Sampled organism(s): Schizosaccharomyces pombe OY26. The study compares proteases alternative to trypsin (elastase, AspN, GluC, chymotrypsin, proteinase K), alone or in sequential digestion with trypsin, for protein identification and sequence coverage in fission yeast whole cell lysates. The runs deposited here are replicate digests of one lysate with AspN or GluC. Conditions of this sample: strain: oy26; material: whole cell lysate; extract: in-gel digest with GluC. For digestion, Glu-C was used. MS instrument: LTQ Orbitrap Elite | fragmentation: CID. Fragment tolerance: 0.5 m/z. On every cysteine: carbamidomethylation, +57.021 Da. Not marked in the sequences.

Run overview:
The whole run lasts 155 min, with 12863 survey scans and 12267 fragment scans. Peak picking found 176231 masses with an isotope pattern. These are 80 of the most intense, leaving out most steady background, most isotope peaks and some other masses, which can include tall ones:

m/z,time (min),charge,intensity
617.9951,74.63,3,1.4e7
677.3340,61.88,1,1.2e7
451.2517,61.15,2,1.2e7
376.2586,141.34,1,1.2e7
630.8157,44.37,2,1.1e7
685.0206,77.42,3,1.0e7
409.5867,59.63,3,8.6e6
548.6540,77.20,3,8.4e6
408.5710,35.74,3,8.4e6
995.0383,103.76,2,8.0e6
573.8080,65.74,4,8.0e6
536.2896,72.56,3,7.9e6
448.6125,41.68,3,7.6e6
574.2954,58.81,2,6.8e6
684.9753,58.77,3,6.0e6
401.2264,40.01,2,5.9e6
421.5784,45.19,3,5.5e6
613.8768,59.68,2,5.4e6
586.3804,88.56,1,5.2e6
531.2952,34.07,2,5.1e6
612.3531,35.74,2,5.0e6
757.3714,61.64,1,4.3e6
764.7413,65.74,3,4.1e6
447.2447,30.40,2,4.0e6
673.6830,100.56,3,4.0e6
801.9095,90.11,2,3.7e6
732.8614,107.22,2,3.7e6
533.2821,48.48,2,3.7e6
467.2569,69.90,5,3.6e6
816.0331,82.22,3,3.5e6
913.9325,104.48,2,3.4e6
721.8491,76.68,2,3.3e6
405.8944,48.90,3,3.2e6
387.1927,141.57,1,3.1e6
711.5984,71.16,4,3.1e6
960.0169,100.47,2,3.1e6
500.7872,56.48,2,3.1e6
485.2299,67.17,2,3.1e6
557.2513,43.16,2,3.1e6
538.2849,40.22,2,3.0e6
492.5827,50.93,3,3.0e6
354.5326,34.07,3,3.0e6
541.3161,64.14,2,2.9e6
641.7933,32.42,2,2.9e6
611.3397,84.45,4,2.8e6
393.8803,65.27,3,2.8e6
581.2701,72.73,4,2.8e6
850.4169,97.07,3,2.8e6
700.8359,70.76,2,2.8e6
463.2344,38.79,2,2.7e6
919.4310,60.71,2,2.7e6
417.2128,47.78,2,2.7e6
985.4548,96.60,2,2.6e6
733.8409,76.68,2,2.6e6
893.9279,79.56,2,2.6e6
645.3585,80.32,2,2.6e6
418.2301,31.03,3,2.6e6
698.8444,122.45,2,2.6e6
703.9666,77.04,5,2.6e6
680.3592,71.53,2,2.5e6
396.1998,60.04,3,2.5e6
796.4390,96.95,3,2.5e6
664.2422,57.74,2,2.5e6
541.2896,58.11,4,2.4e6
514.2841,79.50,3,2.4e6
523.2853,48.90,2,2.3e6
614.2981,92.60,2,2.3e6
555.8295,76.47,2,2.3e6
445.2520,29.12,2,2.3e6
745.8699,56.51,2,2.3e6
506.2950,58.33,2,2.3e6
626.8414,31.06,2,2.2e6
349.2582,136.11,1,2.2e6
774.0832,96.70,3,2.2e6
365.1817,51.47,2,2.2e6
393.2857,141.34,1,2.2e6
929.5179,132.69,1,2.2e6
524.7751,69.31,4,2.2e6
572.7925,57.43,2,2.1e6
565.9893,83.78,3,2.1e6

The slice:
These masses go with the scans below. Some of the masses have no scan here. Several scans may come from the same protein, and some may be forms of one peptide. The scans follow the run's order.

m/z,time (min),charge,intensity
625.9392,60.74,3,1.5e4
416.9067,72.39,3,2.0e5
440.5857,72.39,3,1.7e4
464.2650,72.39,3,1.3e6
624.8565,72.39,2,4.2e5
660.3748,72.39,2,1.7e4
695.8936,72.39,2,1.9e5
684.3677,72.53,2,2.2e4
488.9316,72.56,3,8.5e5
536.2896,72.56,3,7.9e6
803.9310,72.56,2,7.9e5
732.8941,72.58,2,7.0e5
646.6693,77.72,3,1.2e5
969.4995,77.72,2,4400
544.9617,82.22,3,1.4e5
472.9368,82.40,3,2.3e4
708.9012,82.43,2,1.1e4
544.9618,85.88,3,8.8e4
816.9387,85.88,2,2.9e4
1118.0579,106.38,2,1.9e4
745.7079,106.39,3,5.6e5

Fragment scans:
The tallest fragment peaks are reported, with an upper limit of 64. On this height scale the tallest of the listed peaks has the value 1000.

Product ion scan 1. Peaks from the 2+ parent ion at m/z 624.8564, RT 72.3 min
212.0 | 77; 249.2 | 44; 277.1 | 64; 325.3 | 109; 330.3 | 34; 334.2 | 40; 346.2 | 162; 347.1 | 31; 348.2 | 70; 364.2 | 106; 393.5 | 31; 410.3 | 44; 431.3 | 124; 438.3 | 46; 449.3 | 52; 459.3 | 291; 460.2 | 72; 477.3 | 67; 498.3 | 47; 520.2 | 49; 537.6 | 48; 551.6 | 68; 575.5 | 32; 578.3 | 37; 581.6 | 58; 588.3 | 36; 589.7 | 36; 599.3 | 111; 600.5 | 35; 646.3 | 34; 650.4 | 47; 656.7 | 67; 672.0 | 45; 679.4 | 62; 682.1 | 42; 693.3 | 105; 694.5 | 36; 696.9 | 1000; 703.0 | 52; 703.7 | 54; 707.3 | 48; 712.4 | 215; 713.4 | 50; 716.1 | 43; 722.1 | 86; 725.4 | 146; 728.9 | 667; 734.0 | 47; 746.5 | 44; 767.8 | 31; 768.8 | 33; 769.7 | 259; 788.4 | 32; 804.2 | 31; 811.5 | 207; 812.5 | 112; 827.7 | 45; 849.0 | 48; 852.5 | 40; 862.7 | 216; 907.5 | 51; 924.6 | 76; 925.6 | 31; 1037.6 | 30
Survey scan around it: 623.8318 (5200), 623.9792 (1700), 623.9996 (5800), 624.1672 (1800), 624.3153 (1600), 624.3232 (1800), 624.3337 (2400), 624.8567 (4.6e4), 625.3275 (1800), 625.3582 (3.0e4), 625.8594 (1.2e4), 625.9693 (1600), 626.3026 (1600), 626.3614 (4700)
Suggested sequence: PNLLVLTRHGE
ID confidence: secure
Protein: Phosphoglycerate mutase (gpm1, P36623)
Labelled peaks: 712.4 = y6, 811.5 = y7, 812.5 = y7 isotope, 599.3 = y5, 325.3 = b3, 924.6 = y8, 713.4 = y6 isotope, 498.3 = y4, 650.4 = b6, 438.3 = b4, 410.3 = a4, 925.6 = y8 isotope, 1037.6 = y9

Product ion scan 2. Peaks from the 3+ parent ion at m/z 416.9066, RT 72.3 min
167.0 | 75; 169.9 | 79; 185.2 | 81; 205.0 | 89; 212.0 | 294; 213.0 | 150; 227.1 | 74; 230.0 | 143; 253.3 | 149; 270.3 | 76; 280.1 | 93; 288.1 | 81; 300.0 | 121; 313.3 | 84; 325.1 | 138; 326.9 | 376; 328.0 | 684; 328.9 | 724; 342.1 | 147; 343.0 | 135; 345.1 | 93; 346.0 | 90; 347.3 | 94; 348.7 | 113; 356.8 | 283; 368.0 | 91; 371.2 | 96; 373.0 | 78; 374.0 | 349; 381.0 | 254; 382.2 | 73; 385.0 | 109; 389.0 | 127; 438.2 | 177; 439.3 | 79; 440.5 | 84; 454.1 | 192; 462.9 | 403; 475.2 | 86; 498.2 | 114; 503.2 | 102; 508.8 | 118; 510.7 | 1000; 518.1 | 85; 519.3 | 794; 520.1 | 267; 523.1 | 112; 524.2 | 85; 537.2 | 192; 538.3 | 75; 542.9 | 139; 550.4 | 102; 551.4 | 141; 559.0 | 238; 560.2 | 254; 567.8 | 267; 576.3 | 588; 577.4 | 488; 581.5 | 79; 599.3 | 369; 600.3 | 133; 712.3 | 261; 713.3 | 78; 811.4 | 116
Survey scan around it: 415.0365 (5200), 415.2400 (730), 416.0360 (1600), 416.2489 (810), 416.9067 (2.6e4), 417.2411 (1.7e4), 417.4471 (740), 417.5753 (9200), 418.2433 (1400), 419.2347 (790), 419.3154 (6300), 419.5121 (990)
Same neutral mass as scan 1, in a different charge state and at about the same time. Recurring here: that scan's b3, b4, y4, y5, y6 and y7.
Suggested sequence: PNLLVLTRHGE
ID confidence: secure
Protein: Phosphoglycerate mutase (gpm1, P36623)
Labelled peaks: 519.3 = y9^2, 576.3 = y10^2, 462.9 = y8^2, 599.3 = y5, 212.0 = b2, 356.8 = y6^2, 712.3 = y6, 537.2 = b5, 438.2 = b4, 342.1 = y3, 551.4 = b10^2, 325.1 = b3, 600.3 = y5 isotope, 300.0 = y5^2, 811.4 = y7, 498.2 = y4, 205.0 = y2, 713.3 = y6 isotope, 538.3 = b5 isotope

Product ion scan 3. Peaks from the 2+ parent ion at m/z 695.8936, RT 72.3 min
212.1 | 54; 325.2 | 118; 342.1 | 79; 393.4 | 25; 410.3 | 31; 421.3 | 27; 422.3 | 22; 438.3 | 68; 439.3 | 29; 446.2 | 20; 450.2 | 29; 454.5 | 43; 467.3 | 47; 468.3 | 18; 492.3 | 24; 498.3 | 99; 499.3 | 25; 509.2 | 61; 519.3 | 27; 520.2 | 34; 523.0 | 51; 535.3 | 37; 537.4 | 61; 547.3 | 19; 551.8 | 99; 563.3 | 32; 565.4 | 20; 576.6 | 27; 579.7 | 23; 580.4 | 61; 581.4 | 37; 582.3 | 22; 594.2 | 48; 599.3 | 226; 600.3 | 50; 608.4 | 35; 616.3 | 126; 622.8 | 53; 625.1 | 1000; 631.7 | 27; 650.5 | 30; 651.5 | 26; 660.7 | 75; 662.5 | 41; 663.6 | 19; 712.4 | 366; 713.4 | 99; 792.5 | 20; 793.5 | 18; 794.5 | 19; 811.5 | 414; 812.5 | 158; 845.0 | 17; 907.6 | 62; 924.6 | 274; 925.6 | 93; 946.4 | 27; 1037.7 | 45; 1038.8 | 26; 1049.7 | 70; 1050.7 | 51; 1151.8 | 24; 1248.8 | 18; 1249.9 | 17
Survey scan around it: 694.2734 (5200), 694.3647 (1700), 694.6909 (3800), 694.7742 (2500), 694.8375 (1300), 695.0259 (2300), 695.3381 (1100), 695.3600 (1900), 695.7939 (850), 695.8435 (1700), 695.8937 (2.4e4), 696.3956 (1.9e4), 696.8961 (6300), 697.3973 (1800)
Compared with scan 1, the neutral mass is about 142.07 Da heavier. The two peak together, so the shorter may have broken off the longer in the ion source. The peaks in common include scan 1's y4, y5, y6, y7, y8 and y9. Moved by the same mass: that scan's b3 to 467.3 (b5 here), b4 to 580.4 (b6 here), b6 to 792.5 (b8 here).
Suggested sequence: AAPNLLVLTRHGE
ID confidence: secure
Protein: Phosphoglycerate mutase (gpm1, P36623)
Labelled peaks: 625.1 = y11^2, 811.5 = y7, 712.4 = y6, 924.6 = y8, 599.3 = y5, 812.5 = y7 isotope, 325.2 = y3-NH3, 713.4 = y6 isotope, 498.3 = y4, 925.6 = y8 isotope, 342.1 = y3, 1049.7 = b10, 907.6 = y8-NH3, 580.4 = b6, 1050.7 = b10 isotope, 600.3 = y5 isotope, 467.3 = b5, 1037.7 = y9, 662.5 = b7-NH3, 563.3 = b6-NH3, 450.2 = b5-NH3, 519.3 = y9^2, 576.6 = y10^2, 1038.8 = y9 isotope, 499.3 = y4 isotope, 1151.8 = y10, 792.5 = b8, 663.6 = b7-NH3 isotope, 1248.8 = y11, 468.3 = b5 isotope, 1249.9 = y11 isotope

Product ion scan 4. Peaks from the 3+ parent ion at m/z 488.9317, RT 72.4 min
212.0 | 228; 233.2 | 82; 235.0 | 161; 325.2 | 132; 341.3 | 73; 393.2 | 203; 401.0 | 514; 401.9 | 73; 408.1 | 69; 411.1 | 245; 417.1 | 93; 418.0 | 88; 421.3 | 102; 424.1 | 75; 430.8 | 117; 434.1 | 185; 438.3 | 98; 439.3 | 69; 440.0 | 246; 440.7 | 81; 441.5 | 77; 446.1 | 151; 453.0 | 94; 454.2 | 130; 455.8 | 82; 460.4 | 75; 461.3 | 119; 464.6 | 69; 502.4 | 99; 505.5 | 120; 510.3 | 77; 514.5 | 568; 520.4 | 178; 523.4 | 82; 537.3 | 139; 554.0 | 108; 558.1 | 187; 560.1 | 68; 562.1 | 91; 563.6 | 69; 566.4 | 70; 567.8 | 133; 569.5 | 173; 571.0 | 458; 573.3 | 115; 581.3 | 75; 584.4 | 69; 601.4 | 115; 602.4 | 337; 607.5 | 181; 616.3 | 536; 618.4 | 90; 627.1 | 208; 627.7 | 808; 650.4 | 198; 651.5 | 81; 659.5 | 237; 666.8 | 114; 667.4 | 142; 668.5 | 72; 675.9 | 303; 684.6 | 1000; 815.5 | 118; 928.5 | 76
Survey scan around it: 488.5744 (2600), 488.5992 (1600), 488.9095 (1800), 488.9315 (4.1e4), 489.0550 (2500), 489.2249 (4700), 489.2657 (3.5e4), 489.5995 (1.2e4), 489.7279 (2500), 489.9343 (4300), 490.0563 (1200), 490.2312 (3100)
Against scan 1, the neutral mass is about 216.08 Da heavier. The peaks in common include that scan's b3 and b4. Moved by the same mass: scan 1's y6 to 928.5 (y8 here).
Suggested sequence: PNLLVLTRHGESE
ID confidence: secure
Protein: Phosphoglycerate mutase (gpm1, P36623)
Labelled peaks: 684.6 = y12^2, 627.7 = y11^2, 514.5 = y9^2, 616.3 = b11^2, 571.0 = y10^2, 659.5 = b12^2, 212.0 = b2, 650.4 = b6 or b12-H2O^2, 558.1 = y5, 235.0 = y2, 537.3 = b5, 325.2 = b3, 454.2 = b8^2, 438.3 = b4, 928.5 = y8, 464.6 = y8^2, 408.1 = y7^2

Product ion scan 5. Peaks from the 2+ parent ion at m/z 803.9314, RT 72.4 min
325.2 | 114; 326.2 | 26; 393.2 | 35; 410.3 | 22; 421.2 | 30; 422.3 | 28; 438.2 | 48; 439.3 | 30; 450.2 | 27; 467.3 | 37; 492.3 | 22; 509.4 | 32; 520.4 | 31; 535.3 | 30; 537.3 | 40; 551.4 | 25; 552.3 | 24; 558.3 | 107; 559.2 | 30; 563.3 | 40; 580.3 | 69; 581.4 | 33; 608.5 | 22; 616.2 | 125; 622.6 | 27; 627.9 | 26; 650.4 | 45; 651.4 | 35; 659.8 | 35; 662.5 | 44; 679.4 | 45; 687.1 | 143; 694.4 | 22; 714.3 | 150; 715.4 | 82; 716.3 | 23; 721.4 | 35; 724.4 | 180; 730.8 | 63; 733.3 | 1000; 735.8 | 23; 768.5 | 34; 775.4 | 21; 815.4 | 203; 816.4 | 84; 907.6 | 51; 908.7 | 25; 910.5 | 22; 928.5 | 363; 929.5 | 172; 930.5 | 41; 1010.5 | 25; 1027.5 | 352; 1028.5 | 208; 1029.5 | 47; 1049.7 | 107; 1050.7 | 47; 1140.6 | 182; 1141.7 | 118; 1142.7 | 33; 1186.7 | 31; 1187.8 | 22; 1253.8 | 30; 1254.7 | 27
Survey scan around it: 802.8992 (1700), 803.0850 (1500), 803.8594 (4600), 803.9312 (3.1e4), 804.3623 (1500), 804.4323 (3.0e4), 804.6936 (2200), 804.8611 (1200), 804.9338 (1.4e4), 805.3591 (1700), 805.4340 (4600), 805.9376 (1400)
Relative to scan 4, the neutral mass is about 142.07 Da heavier. The two peak together, so the shorter may have broken off the longer in the ion source. The peaks in common include that scan's y5 and y8. Moved by the same mass, divided by the ion's charge: that scan's b3 to 467.3 (b5 here), b5 to 679.4 (b7 here), b11^2 to 687.1 (b13^2 here).
Suggested sequence: AAPNLLVLTRHGESE
ID confidence: secure
Protein: Phosphoglycerate mutase (gpm1, P36623)
Labelled peaks: 733.3 = y13^2, 928.5 = y8, 1027.5 = y9, 1028.5 = y9 isotope, 815.4 = y7, 1140.6 = y10, 929.5 = y8 isotope, 714.3 = y6, 687.1 = b13^2, 1141.7 = y10 isotope, 1049.7 = b10, 558.3 = y5, 816.4 = y7 isotope, 715.4 = y6 isotope, 1050.7 = b10 isotope, 679.4 = b7, 662.5 = b7-NH3, 563.3 = b6-NH3, 467.3 = b5, 768.5 = y14^2, 1186.7 = b11, 1253.8 = y11, 559.2 = y5 isotope, 421.2 = y4, 1254.7 = y11 isotope, 450.2 = b5-NH3, 1010.5 = y9-NH3, 1187.8 = b11 isotope, 910.5 = y8-H2O, 775.4 = b8-NH3

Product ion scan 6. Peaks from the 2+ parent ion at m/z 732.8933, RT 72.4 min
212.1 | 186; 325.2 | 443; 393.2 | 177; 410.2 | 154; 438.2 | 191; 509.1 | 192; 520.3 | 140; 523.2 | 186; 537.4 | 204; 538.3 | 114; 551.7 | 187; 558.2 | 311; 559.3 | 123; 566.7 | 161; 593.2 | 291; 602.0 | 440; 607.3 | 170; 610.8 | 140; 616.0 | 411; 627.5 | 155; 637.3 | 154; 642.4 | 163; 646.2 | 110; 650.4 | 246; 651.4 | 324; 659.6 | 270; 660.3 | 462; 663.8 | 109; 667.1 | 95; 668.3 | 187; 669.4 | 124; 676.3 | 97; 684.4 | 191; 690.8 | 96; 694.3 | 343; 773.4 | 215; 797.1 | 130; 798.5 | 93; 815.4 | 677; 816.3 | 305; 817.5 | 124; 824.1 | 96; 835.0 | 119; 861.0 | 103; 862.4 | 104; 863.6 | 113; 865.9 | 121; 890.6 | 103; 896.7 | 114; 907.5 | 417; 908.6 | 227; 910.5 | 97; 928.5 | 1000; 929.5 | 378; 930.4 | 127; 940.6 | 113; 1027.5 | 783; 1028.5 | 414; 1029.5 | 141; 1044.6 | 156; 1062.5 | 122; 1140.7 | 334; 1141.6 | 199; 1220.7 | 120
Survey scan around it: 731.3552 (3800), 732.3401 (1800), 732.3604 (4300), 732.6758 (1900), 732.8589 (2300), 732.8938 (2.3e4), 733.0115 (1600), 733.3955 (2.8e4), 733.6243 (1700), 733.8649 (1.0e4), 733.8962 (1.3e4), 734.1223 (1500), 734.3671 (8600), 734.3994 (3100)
The same neutral mass as scan 4, at another charge and at about the same time. The peaks in common include scan 4's b3, b4, b5, b11^2, y5, y8, y11^2 and y12^2.
Suggested sequence: PNLLVLTRHGESE
ID confidence: secure
Protein: Phosphoglycerate mutase (gpm1, P36623)
Labelled peaks: 928.5 = y8, 1027.5 = y9, 815.4 = y7, 325.2 = b3, 907.5 = b8, 1028.5 = y9 isotope, 616.0 = b11^2, 929.5 = y8 isotope, 1140.7 = y10, 558.2 = y5, 816.3 = y7 isotope, 650.4 = b6, 908.6 = b8 isotope, 537.4 = b5, 1141.6 = y10 isotope, 684.4 = y12^2, 438.2 = b4, 212.1 = b2, 1044.6 = b9, 627.5 = y11^2, 410.2 = a4, 520.3 = b5-NH3, 559.3 = y5 isotope, 890.6 = b8-NH3

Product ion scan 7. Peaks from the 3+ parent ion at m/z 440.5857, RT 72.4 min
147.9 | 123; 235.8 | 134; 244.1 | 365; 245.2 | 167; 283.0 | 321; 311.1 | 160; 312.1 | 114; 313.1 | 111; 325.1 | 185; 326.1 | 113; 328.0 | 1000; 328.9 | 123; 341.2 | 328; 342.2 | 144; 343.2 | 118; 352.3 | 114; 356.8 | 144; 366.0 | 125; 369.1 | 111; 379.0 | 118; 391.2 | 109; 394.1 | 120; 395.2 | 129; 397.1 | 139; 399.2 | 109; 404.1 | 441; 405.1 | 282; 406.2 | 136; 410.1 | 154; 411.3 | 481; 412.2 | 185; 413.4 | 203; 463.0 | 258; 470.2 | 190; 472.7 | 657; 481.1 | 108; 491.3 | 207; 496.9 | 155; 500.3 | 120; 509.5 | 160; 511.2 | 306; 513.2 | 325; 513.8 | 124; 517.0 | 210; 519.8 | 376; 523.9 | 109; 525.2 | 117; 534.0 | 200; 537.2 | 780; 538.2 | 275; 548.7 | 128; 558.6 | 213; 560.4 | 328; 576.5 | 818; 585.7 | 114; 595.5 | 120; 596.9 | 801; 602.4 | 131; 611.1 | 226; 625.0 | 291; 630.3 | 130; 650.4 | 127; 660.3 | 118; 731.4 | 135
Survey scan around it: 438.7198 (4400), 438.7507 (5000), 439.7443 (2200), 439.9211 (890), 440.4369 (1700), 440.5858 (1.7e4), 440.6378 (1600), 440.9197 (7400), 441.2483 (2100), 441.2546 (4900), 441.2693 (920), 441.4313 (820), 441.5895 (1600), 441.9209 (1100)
Against scan 2, the neutral mass is about 71.04 Da heavier. The two peak together, so the shorter may have broken off the longer in the ion source. The peaks in common include that scan's y6^2, y8^2, y9^2 and y10^2. Shifted by that mass: that scan's b2 to 283.0 (b3 here).
Suggested sequence: APNLLVLTRHGE
ID confidence: secure
Protein: Phosphoglycerate mutase (gpm1, P36623)
Labelled peaks: 576.5 = y10^2, 519.8 = y9^2, 283.0 = b3, 625.0 = y11^2, 463.0 = y8^2, 558.6 = b10^2, 491.3 = b5-H2O, 356.8 = y6^2, 147.9 = y1

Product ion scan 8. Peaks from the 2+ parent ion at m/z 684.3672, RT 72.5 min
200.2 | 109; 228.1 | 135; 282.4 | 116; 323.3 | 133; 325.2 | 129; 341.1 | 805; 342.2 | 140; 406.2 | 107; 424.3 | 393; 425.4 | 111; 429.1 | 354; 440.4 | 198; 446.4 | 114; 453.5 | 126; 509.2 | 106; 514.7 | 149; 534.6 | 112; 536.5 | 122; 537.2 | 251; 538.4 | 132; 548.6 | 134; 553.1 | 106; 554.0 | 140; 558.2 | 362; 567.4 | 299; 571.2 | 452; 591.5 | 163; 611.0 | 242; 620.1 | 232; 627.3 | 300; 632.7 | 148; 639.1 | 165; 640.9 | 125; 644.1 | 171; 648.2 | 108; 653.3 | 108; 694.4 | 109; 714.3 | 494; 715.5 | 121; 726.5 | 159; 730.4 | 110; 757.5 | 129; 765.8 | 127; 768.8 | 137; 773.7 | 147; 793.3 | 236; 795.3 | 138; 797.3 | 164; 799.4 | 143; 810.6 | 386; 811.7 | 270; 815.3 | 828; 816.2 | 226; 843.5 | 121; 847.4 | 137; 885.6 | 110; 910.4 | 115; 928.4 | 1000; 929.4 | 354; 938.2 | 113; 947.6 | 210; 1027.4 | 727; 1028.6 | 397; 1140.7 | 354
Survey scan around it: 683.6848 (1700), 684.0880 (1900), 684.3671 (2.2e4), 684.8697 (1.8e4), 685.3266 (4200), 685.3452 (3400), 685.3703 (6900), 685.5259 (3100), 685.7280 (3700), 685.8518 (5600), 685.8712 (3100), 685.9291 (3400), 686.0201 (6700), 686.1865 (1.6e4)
Compared with scan 6, the neutral mass is about 97.05 Da lighter. Shared peaks include scan 6's y5, y7, y8, y9, y10 and y11^2. Shifted by that mass: scan 6's b3 to 228.1 (b2 here), b4 to 341.1 (b3 here), b5 to 440.4 (b4 here), b8 to 810.6 (b7 here), b9 to 947.6 (b8 here).
Suggested sequence: NLLVLTRHGESE
ID confidence: secure
Protein: Phosphoglycerate mutase (gpm1, P36623)
Labelled peaks: 928.4 = y8, 815.3 = y7, 341.1 = b3, 1027.4 = y9, 714.3 = y6, 571.2 = y10^2, 810.6 = b7, 558.2 = y5, 929.4 = y8 isotope, 1140.7 = y10, 627.3 = y11^2, 816.2 = y7 isotope, 947.6 = b8, 440.4 = b4, 797.3 = y7-H2O, 228.1 = b2, 323.3 = b3-H2O, 536.5 = b5-NH3, 910.4 = y8-H2O, 200.2 = a2

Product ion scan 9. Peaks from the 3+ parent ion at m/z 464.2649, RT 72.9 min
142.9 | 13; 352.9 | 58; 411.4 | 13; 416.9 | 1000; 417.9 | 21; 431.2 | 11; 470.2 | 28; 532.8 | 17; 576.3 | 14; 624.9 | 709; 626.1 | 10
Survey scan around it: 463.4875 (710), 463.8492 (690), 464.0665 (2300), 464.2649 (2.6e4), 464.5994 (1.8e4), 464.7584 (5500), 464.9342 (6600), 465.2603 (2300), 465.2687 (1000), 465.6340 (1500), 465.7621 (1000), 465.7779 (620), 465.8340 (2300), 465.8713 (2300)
Suggested sequence: AAPNLLVLTRHGE
ID confidence: uncertain
Protein: Phosphoglycerate mutase (gpm1, P36623), if the peptide is right
Labelled peaks: 416.9 = y11^3, 624.9 = y11^2

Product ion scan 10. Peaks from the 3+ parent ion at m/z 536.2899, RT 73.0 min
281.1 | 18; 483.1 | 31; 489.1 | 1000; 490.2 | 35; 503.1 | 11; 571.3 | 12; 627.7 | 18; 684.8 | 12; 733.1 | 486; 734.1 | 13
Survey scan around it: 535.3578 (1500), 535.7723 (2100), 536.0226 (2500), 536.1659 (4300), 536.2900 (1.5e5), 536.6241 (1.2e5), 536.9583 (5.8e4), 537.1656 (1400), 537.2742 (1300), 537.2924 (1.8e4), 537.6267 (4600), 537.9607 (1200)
Suggested sequence: AAPNLLVLTRHGESE
ID confidence: probable
Protein: Phosphoglycerate mutase (gpm1, P36623)
Labelled peaks: 489.1 = y13^3, 733.1 = y13^2, 483.1 = y13-H2O^3

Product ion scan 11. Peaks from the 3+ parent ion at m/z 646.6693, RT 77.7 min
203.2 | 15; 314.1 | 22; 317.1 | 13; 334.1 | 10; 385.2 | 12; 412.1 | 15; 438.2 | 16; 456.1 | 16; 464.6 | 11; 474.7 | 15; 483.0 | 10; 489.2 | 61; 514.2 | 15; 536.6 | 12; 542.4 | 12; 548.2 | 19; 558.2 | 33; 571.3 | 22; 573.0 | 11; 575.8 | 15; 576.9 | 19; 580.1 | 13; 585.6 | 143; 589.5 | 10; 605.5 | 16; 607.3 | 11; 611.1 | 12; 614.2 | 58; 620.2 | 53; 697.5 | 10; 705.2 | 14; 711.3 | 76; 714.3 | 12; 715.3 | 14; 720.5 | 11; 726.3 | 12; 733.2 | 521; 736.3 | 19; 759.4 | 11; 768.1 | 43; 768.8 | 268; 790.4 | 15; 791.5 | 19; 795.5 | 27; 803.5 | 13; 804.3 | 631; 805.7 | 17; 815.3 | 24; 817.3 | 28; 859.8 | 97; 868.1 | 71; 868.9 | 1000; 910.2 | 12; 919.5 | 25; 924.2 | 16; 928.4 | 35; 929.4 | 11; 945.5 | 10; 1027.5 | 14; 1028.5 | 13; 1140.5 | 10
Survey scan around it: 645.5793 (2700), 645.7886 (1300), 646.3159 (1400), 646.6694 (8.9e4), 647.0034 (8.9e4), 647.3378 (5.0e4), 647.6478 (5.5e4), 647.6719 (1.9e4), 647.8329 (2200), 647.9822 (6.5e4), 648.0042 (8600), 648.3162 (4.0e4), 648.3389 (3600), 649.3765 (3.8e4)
Relative to scan 5, the neutral mass is about 331.14 Da heavier. The peaks in common include that scan's y5, y7, y8, y13^2 and y14^2.
Suggested sequence: TTEAAPNLLVLTRHGESE
ID confidence: secure
Protein: Phosphoglycerate mutase (gpm1, P36623)
Labelled peaks: 868.9 = y16^2, 804.3 = y15^2, 733.2 = y13^2, 768.8 = y14^2, 859.8 = y16-H2O^2 or y16-NH3^2, 489.2 = y13^3, 928.4 = y8, 558.2 = y5, 919.5 = y17^2, 815.3 = y7, 314.1 = b3-H2O, 571.3 = b6, 929.4 = y8 isotope

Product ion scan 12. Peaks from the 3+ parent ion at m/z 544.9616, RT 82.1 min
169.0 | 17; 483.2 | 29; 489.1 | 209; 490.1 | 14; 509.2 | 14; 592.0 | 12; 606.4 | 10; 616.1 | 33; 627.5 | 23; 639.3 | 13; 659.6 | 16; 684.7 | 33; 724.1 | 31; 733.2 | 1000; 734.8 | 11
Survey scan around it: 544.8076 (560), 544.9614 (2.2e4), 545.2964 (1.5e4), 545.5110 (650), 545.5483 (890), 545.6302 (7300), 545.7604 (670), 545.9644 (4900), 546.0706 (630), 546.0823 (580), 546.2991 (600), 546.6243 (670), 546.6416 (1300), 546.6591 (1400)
Suggested sequence: [Delta:H(2)C(2)]-AAPNLLVLTRHGESE
ID confidence: outside chance
Protein: Phosphoglycerate mutase (gpm1, P36623), if the peptide is right
Labelled peaks: 733.2 = y13^2, 489.1 = y13^3, 684.7 = y12^2, 724.1 = y13-H2O^2, 627.5 = y11^2, 606.4 = b6

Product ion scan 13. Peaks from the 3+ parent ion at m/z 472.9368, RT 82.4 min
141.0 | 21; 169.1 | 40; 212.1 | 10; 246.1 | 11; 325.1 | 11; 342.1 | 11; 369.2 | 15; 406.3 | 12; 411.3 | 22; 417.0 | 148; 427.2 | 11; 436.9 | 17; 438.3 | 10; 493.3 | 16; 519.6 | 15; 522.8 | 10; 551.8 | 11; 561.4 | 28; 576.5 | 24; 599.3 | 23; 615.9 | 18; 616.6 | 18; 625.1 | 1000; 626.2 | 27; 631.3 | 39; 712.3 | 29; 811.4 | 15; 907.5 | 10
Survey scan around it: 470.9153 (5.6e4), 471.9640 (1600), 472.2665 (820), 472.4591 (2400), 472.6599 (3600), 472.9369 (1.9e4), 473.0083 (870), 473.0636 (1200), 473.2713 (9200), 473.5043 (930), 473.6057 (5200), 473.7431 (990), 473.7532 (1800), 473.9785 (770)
Relative to scan 3, this peptide measures about 26.02 Da heavier. Recurring here: scan 3's y5, y6, y7, y10^2 and y11^2.
Suggested sequence: [Delta:H(2)C(2)]-AAPNLLVLTRHGE
ID confidence: probable
Protein: Phosphoglycerate mutase (gpm1, P36623)
Labelled peaks: 625.1 = y11^2, 417.0 = y11^3, 169.1 = b2, 712.3 = y6, 576.5 = y10^2, 599.3 = y5, 141.0 = a2, 811.4 = y7

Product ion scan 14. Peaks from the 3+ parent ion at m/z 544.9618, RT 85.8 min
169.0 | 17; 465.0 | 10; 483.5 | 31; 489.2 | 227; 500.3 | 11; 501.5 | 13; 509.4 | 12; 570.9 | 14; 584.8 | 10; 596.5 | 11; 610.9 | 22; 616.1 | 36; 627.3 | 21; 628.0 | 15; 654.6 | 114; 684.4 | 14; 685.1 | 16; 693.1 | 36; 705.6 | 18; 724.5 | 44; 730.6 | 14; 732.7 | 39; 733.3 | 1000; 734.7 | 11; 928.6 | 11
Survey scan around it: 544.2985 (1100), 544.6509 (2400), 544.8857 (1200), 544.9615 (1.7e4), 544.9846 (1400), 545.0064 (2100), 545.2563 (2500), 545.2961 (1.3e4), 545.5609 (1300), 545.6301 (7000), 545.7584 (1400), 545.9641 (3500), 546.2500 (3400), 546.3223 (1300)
Suggested sequence: [Delta:H(2)C(2)]-AAPNLLVLTRHGESE
ID confidence: outside chance
Protein: Phosphoglycerate mutase (gpm1, P36623), if the peptide is right
Labelled peaks: 733.3 = y13^2, 489.2 = y13^3, 928.6 = y8

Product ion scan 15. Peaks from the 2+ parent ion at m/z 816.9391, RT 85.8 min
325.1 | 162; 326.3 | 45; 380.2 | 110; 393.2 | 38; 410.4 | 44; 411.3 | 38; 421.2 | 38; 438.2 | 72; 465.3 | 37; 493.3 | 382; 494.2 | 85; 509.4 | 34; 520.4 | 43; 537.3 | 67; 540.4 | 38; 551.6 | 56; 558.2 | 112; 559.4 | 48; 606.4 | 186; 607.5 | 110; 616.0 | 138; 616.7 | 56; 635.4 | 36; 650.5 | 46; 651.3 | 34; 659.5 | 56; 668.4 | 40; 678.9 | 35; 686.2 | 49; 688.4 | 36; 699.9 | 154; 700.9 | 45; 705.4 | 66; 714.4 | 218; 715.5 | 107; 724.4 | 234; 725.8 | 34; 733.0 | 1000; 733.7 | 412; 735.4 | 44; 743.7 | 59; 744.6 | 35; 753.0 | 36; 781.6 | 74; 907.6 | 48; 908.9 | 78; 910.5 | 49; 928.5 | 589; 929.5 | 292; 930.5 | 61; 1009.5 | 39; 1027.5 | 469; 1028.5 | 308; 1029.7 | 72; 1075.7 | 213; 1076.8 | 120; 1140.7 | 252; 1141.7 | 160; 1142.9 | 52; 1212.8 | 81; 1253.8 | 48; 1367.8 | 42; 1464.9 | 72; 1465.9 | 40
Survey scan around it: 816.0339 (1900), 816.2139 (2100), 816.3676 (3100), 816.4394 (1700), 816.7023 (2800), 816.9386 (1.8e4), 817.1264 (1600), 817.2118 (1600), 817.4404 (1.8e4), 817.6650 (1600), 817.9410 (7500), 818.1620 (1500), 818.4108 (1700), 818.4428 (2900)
Against scan 5, this peptide measures about 26.02 Da heavier. Recurring here: scan 5's y4, y5, y6, y8, y9, y10, y11 and y13^2. Shifted by that mass, divided by the ion's charge: that scan's b5 to 493.3, b7 to 705.4, b10 to 1075.7, b11 to 1212.8, b13^2 to 699.9.
Suggested sequence: [Delta:H(2)C(2)]-AAPNLLVLTRHGESE
ID confidence: probable
Protein: Phosphoglycerate mutase (gpm1, P36623)
Labelled peaks: 733.0 = y13^2, 928.5 = y8, 1027.5 = y9, 493.3 = b5, 1028.5 = y9 isotope, 929.5 = y8 isotope, 1140.7 = y10, 724.4 = y13-H2O^2 or y13-NH3^2, 714.4 = y6, 1075.7 = b10, 606.4 = b6, 1141.7 = y10 isotope, 699.9 = b13^2, 1076.8 = b10 isotope, 558.2 = y5, 380.2 = b4, 715.5 = y6 isotope, 494.2 = b5 isotope, 1212.8 = b11, 1464.9 = y13, 705.4 = b7, 910.5 = y8-H2O, 1253.8 = y11, 1367.8 = y12, 1465.9 = y13 isotope, 1009.5 = y9-H2O, 421.2 = y4, 465.3 = a5, 688.4 = b7-NH3

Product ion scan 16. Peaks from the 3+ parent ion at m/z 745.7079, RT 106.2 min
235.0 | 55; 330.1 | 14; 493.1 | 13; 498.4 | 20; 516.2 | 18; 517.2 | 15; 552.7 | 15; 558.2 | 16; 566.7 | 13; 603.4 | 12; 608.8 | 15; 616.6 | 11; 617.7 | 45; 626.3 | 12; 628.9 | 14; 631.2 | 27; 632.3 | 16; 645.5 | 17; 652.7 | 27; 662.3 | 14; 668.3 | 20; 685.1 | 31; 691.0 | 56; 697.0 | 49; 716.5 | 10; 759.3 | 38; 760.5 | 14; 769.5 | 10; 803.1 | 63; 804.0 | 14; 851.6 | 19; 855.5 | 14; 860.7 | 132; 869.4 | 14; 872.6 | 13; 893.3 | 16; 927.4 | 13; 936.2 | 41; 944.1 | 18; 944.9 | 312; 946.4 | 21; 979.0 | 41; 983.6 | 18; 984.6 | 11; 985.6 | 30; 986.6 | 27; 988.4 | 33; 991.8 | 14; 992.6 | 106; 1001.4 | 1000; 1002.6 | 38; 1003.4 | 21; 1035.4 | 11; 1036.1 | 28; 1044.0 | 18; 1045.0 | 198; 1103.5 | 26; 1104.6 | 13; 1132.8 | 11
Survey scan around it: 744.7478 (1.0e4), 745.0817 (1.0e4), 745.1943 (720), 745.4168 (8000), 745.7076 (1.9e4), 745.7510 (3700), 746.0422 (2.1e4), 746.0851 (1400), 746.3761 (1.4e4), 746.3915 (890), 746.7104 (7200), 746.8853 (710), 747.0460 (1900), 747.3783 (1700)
Suggested sequence: SEWNKLNLFTGWKDPALSE
ID confidence: secure
Protein: Phosphoglycerate mutase (gpm1, P36623)
Labelled peaks: 1001.4 = b17^2, 944.9 = b16^2, 1045.0 = b18^2, 860.7 = b14^2, 803.1 = b13^2, 235.0 = y2, 759.3 = y7, 985.6 = b8, 631.2 = y6, 1103.5 = y10, 1104.6 = y10 isotope

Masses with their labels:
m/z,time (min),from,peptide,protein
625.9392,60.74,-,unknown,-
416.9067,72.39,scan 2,PNLLVLTRHGE,gpm1
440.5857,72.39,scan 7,APNLLVLTRHGE,gpm1
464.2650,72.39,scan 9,AAPNLLVLTRHGE (uncertain),"gpm1, if the peptide is right"
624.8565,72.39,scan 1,PNLLVLTRHGE,gpm1
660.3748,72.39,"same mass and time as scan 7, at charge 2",APNLLVLTRHGE,gpm1
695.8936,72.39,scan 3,AAPNLLVLTRHGE,gpm1
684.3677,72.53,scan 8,NLLVLTRHGESE,gpm1
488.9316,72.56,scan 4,PNLLVLTRHGESE,gpm1
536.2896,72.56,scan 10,AAPNLLVLTRHGESE,gpm1
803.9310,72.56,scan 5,AAPNLLVLTRHGESE,gpm1
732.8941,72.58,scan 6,PNLLVLTRHGESE,gpm1
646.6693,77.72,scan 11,TTEAAPNLLVLTRHGESE,gpm1
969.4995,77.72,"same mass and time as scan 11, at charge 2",TTEAAPNLLVLTRHGESE,gpm1
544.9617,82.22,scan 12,[Delta:H(2)C(2)]-AAPNLLVLTRHGESE (only a guess),"gpm1, if the peptide is right"
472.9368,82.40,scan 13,[Delta:H(2)C(2)]-AAPNLLVLTRHGE,gpm1
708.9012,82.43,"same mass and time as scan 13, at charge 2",[Delta:H(2)C(2)]-AAPNLLVLTRHGE,gpm1
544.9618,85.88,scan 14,[Delta:H(2)C(2)]-AAPNLLVLTRHGESE (only a guess),"gpm1, if the peptide is right"
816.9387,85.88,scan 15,[Delta:H(2)C(2)]-AAPNLLVLTRHGESE,gpm1
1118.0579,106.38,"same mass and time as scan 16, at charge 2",SEWNKLNLFTGWKDPALSE,gpm1
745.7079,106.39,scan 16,SEWNKLNLFTGWKDPALSE,gpm1

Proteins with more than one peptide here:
- Scans 1, 2, 3, 4, 5, 6, 7, 8, 10, 11, 13, 15 and 16: 8 peptides of Phosphoglycerate mutase (gpm1, P36623). These scans cover residues 2-36 of its 211 residues. Scans 9, 12 and 14 may belong here too.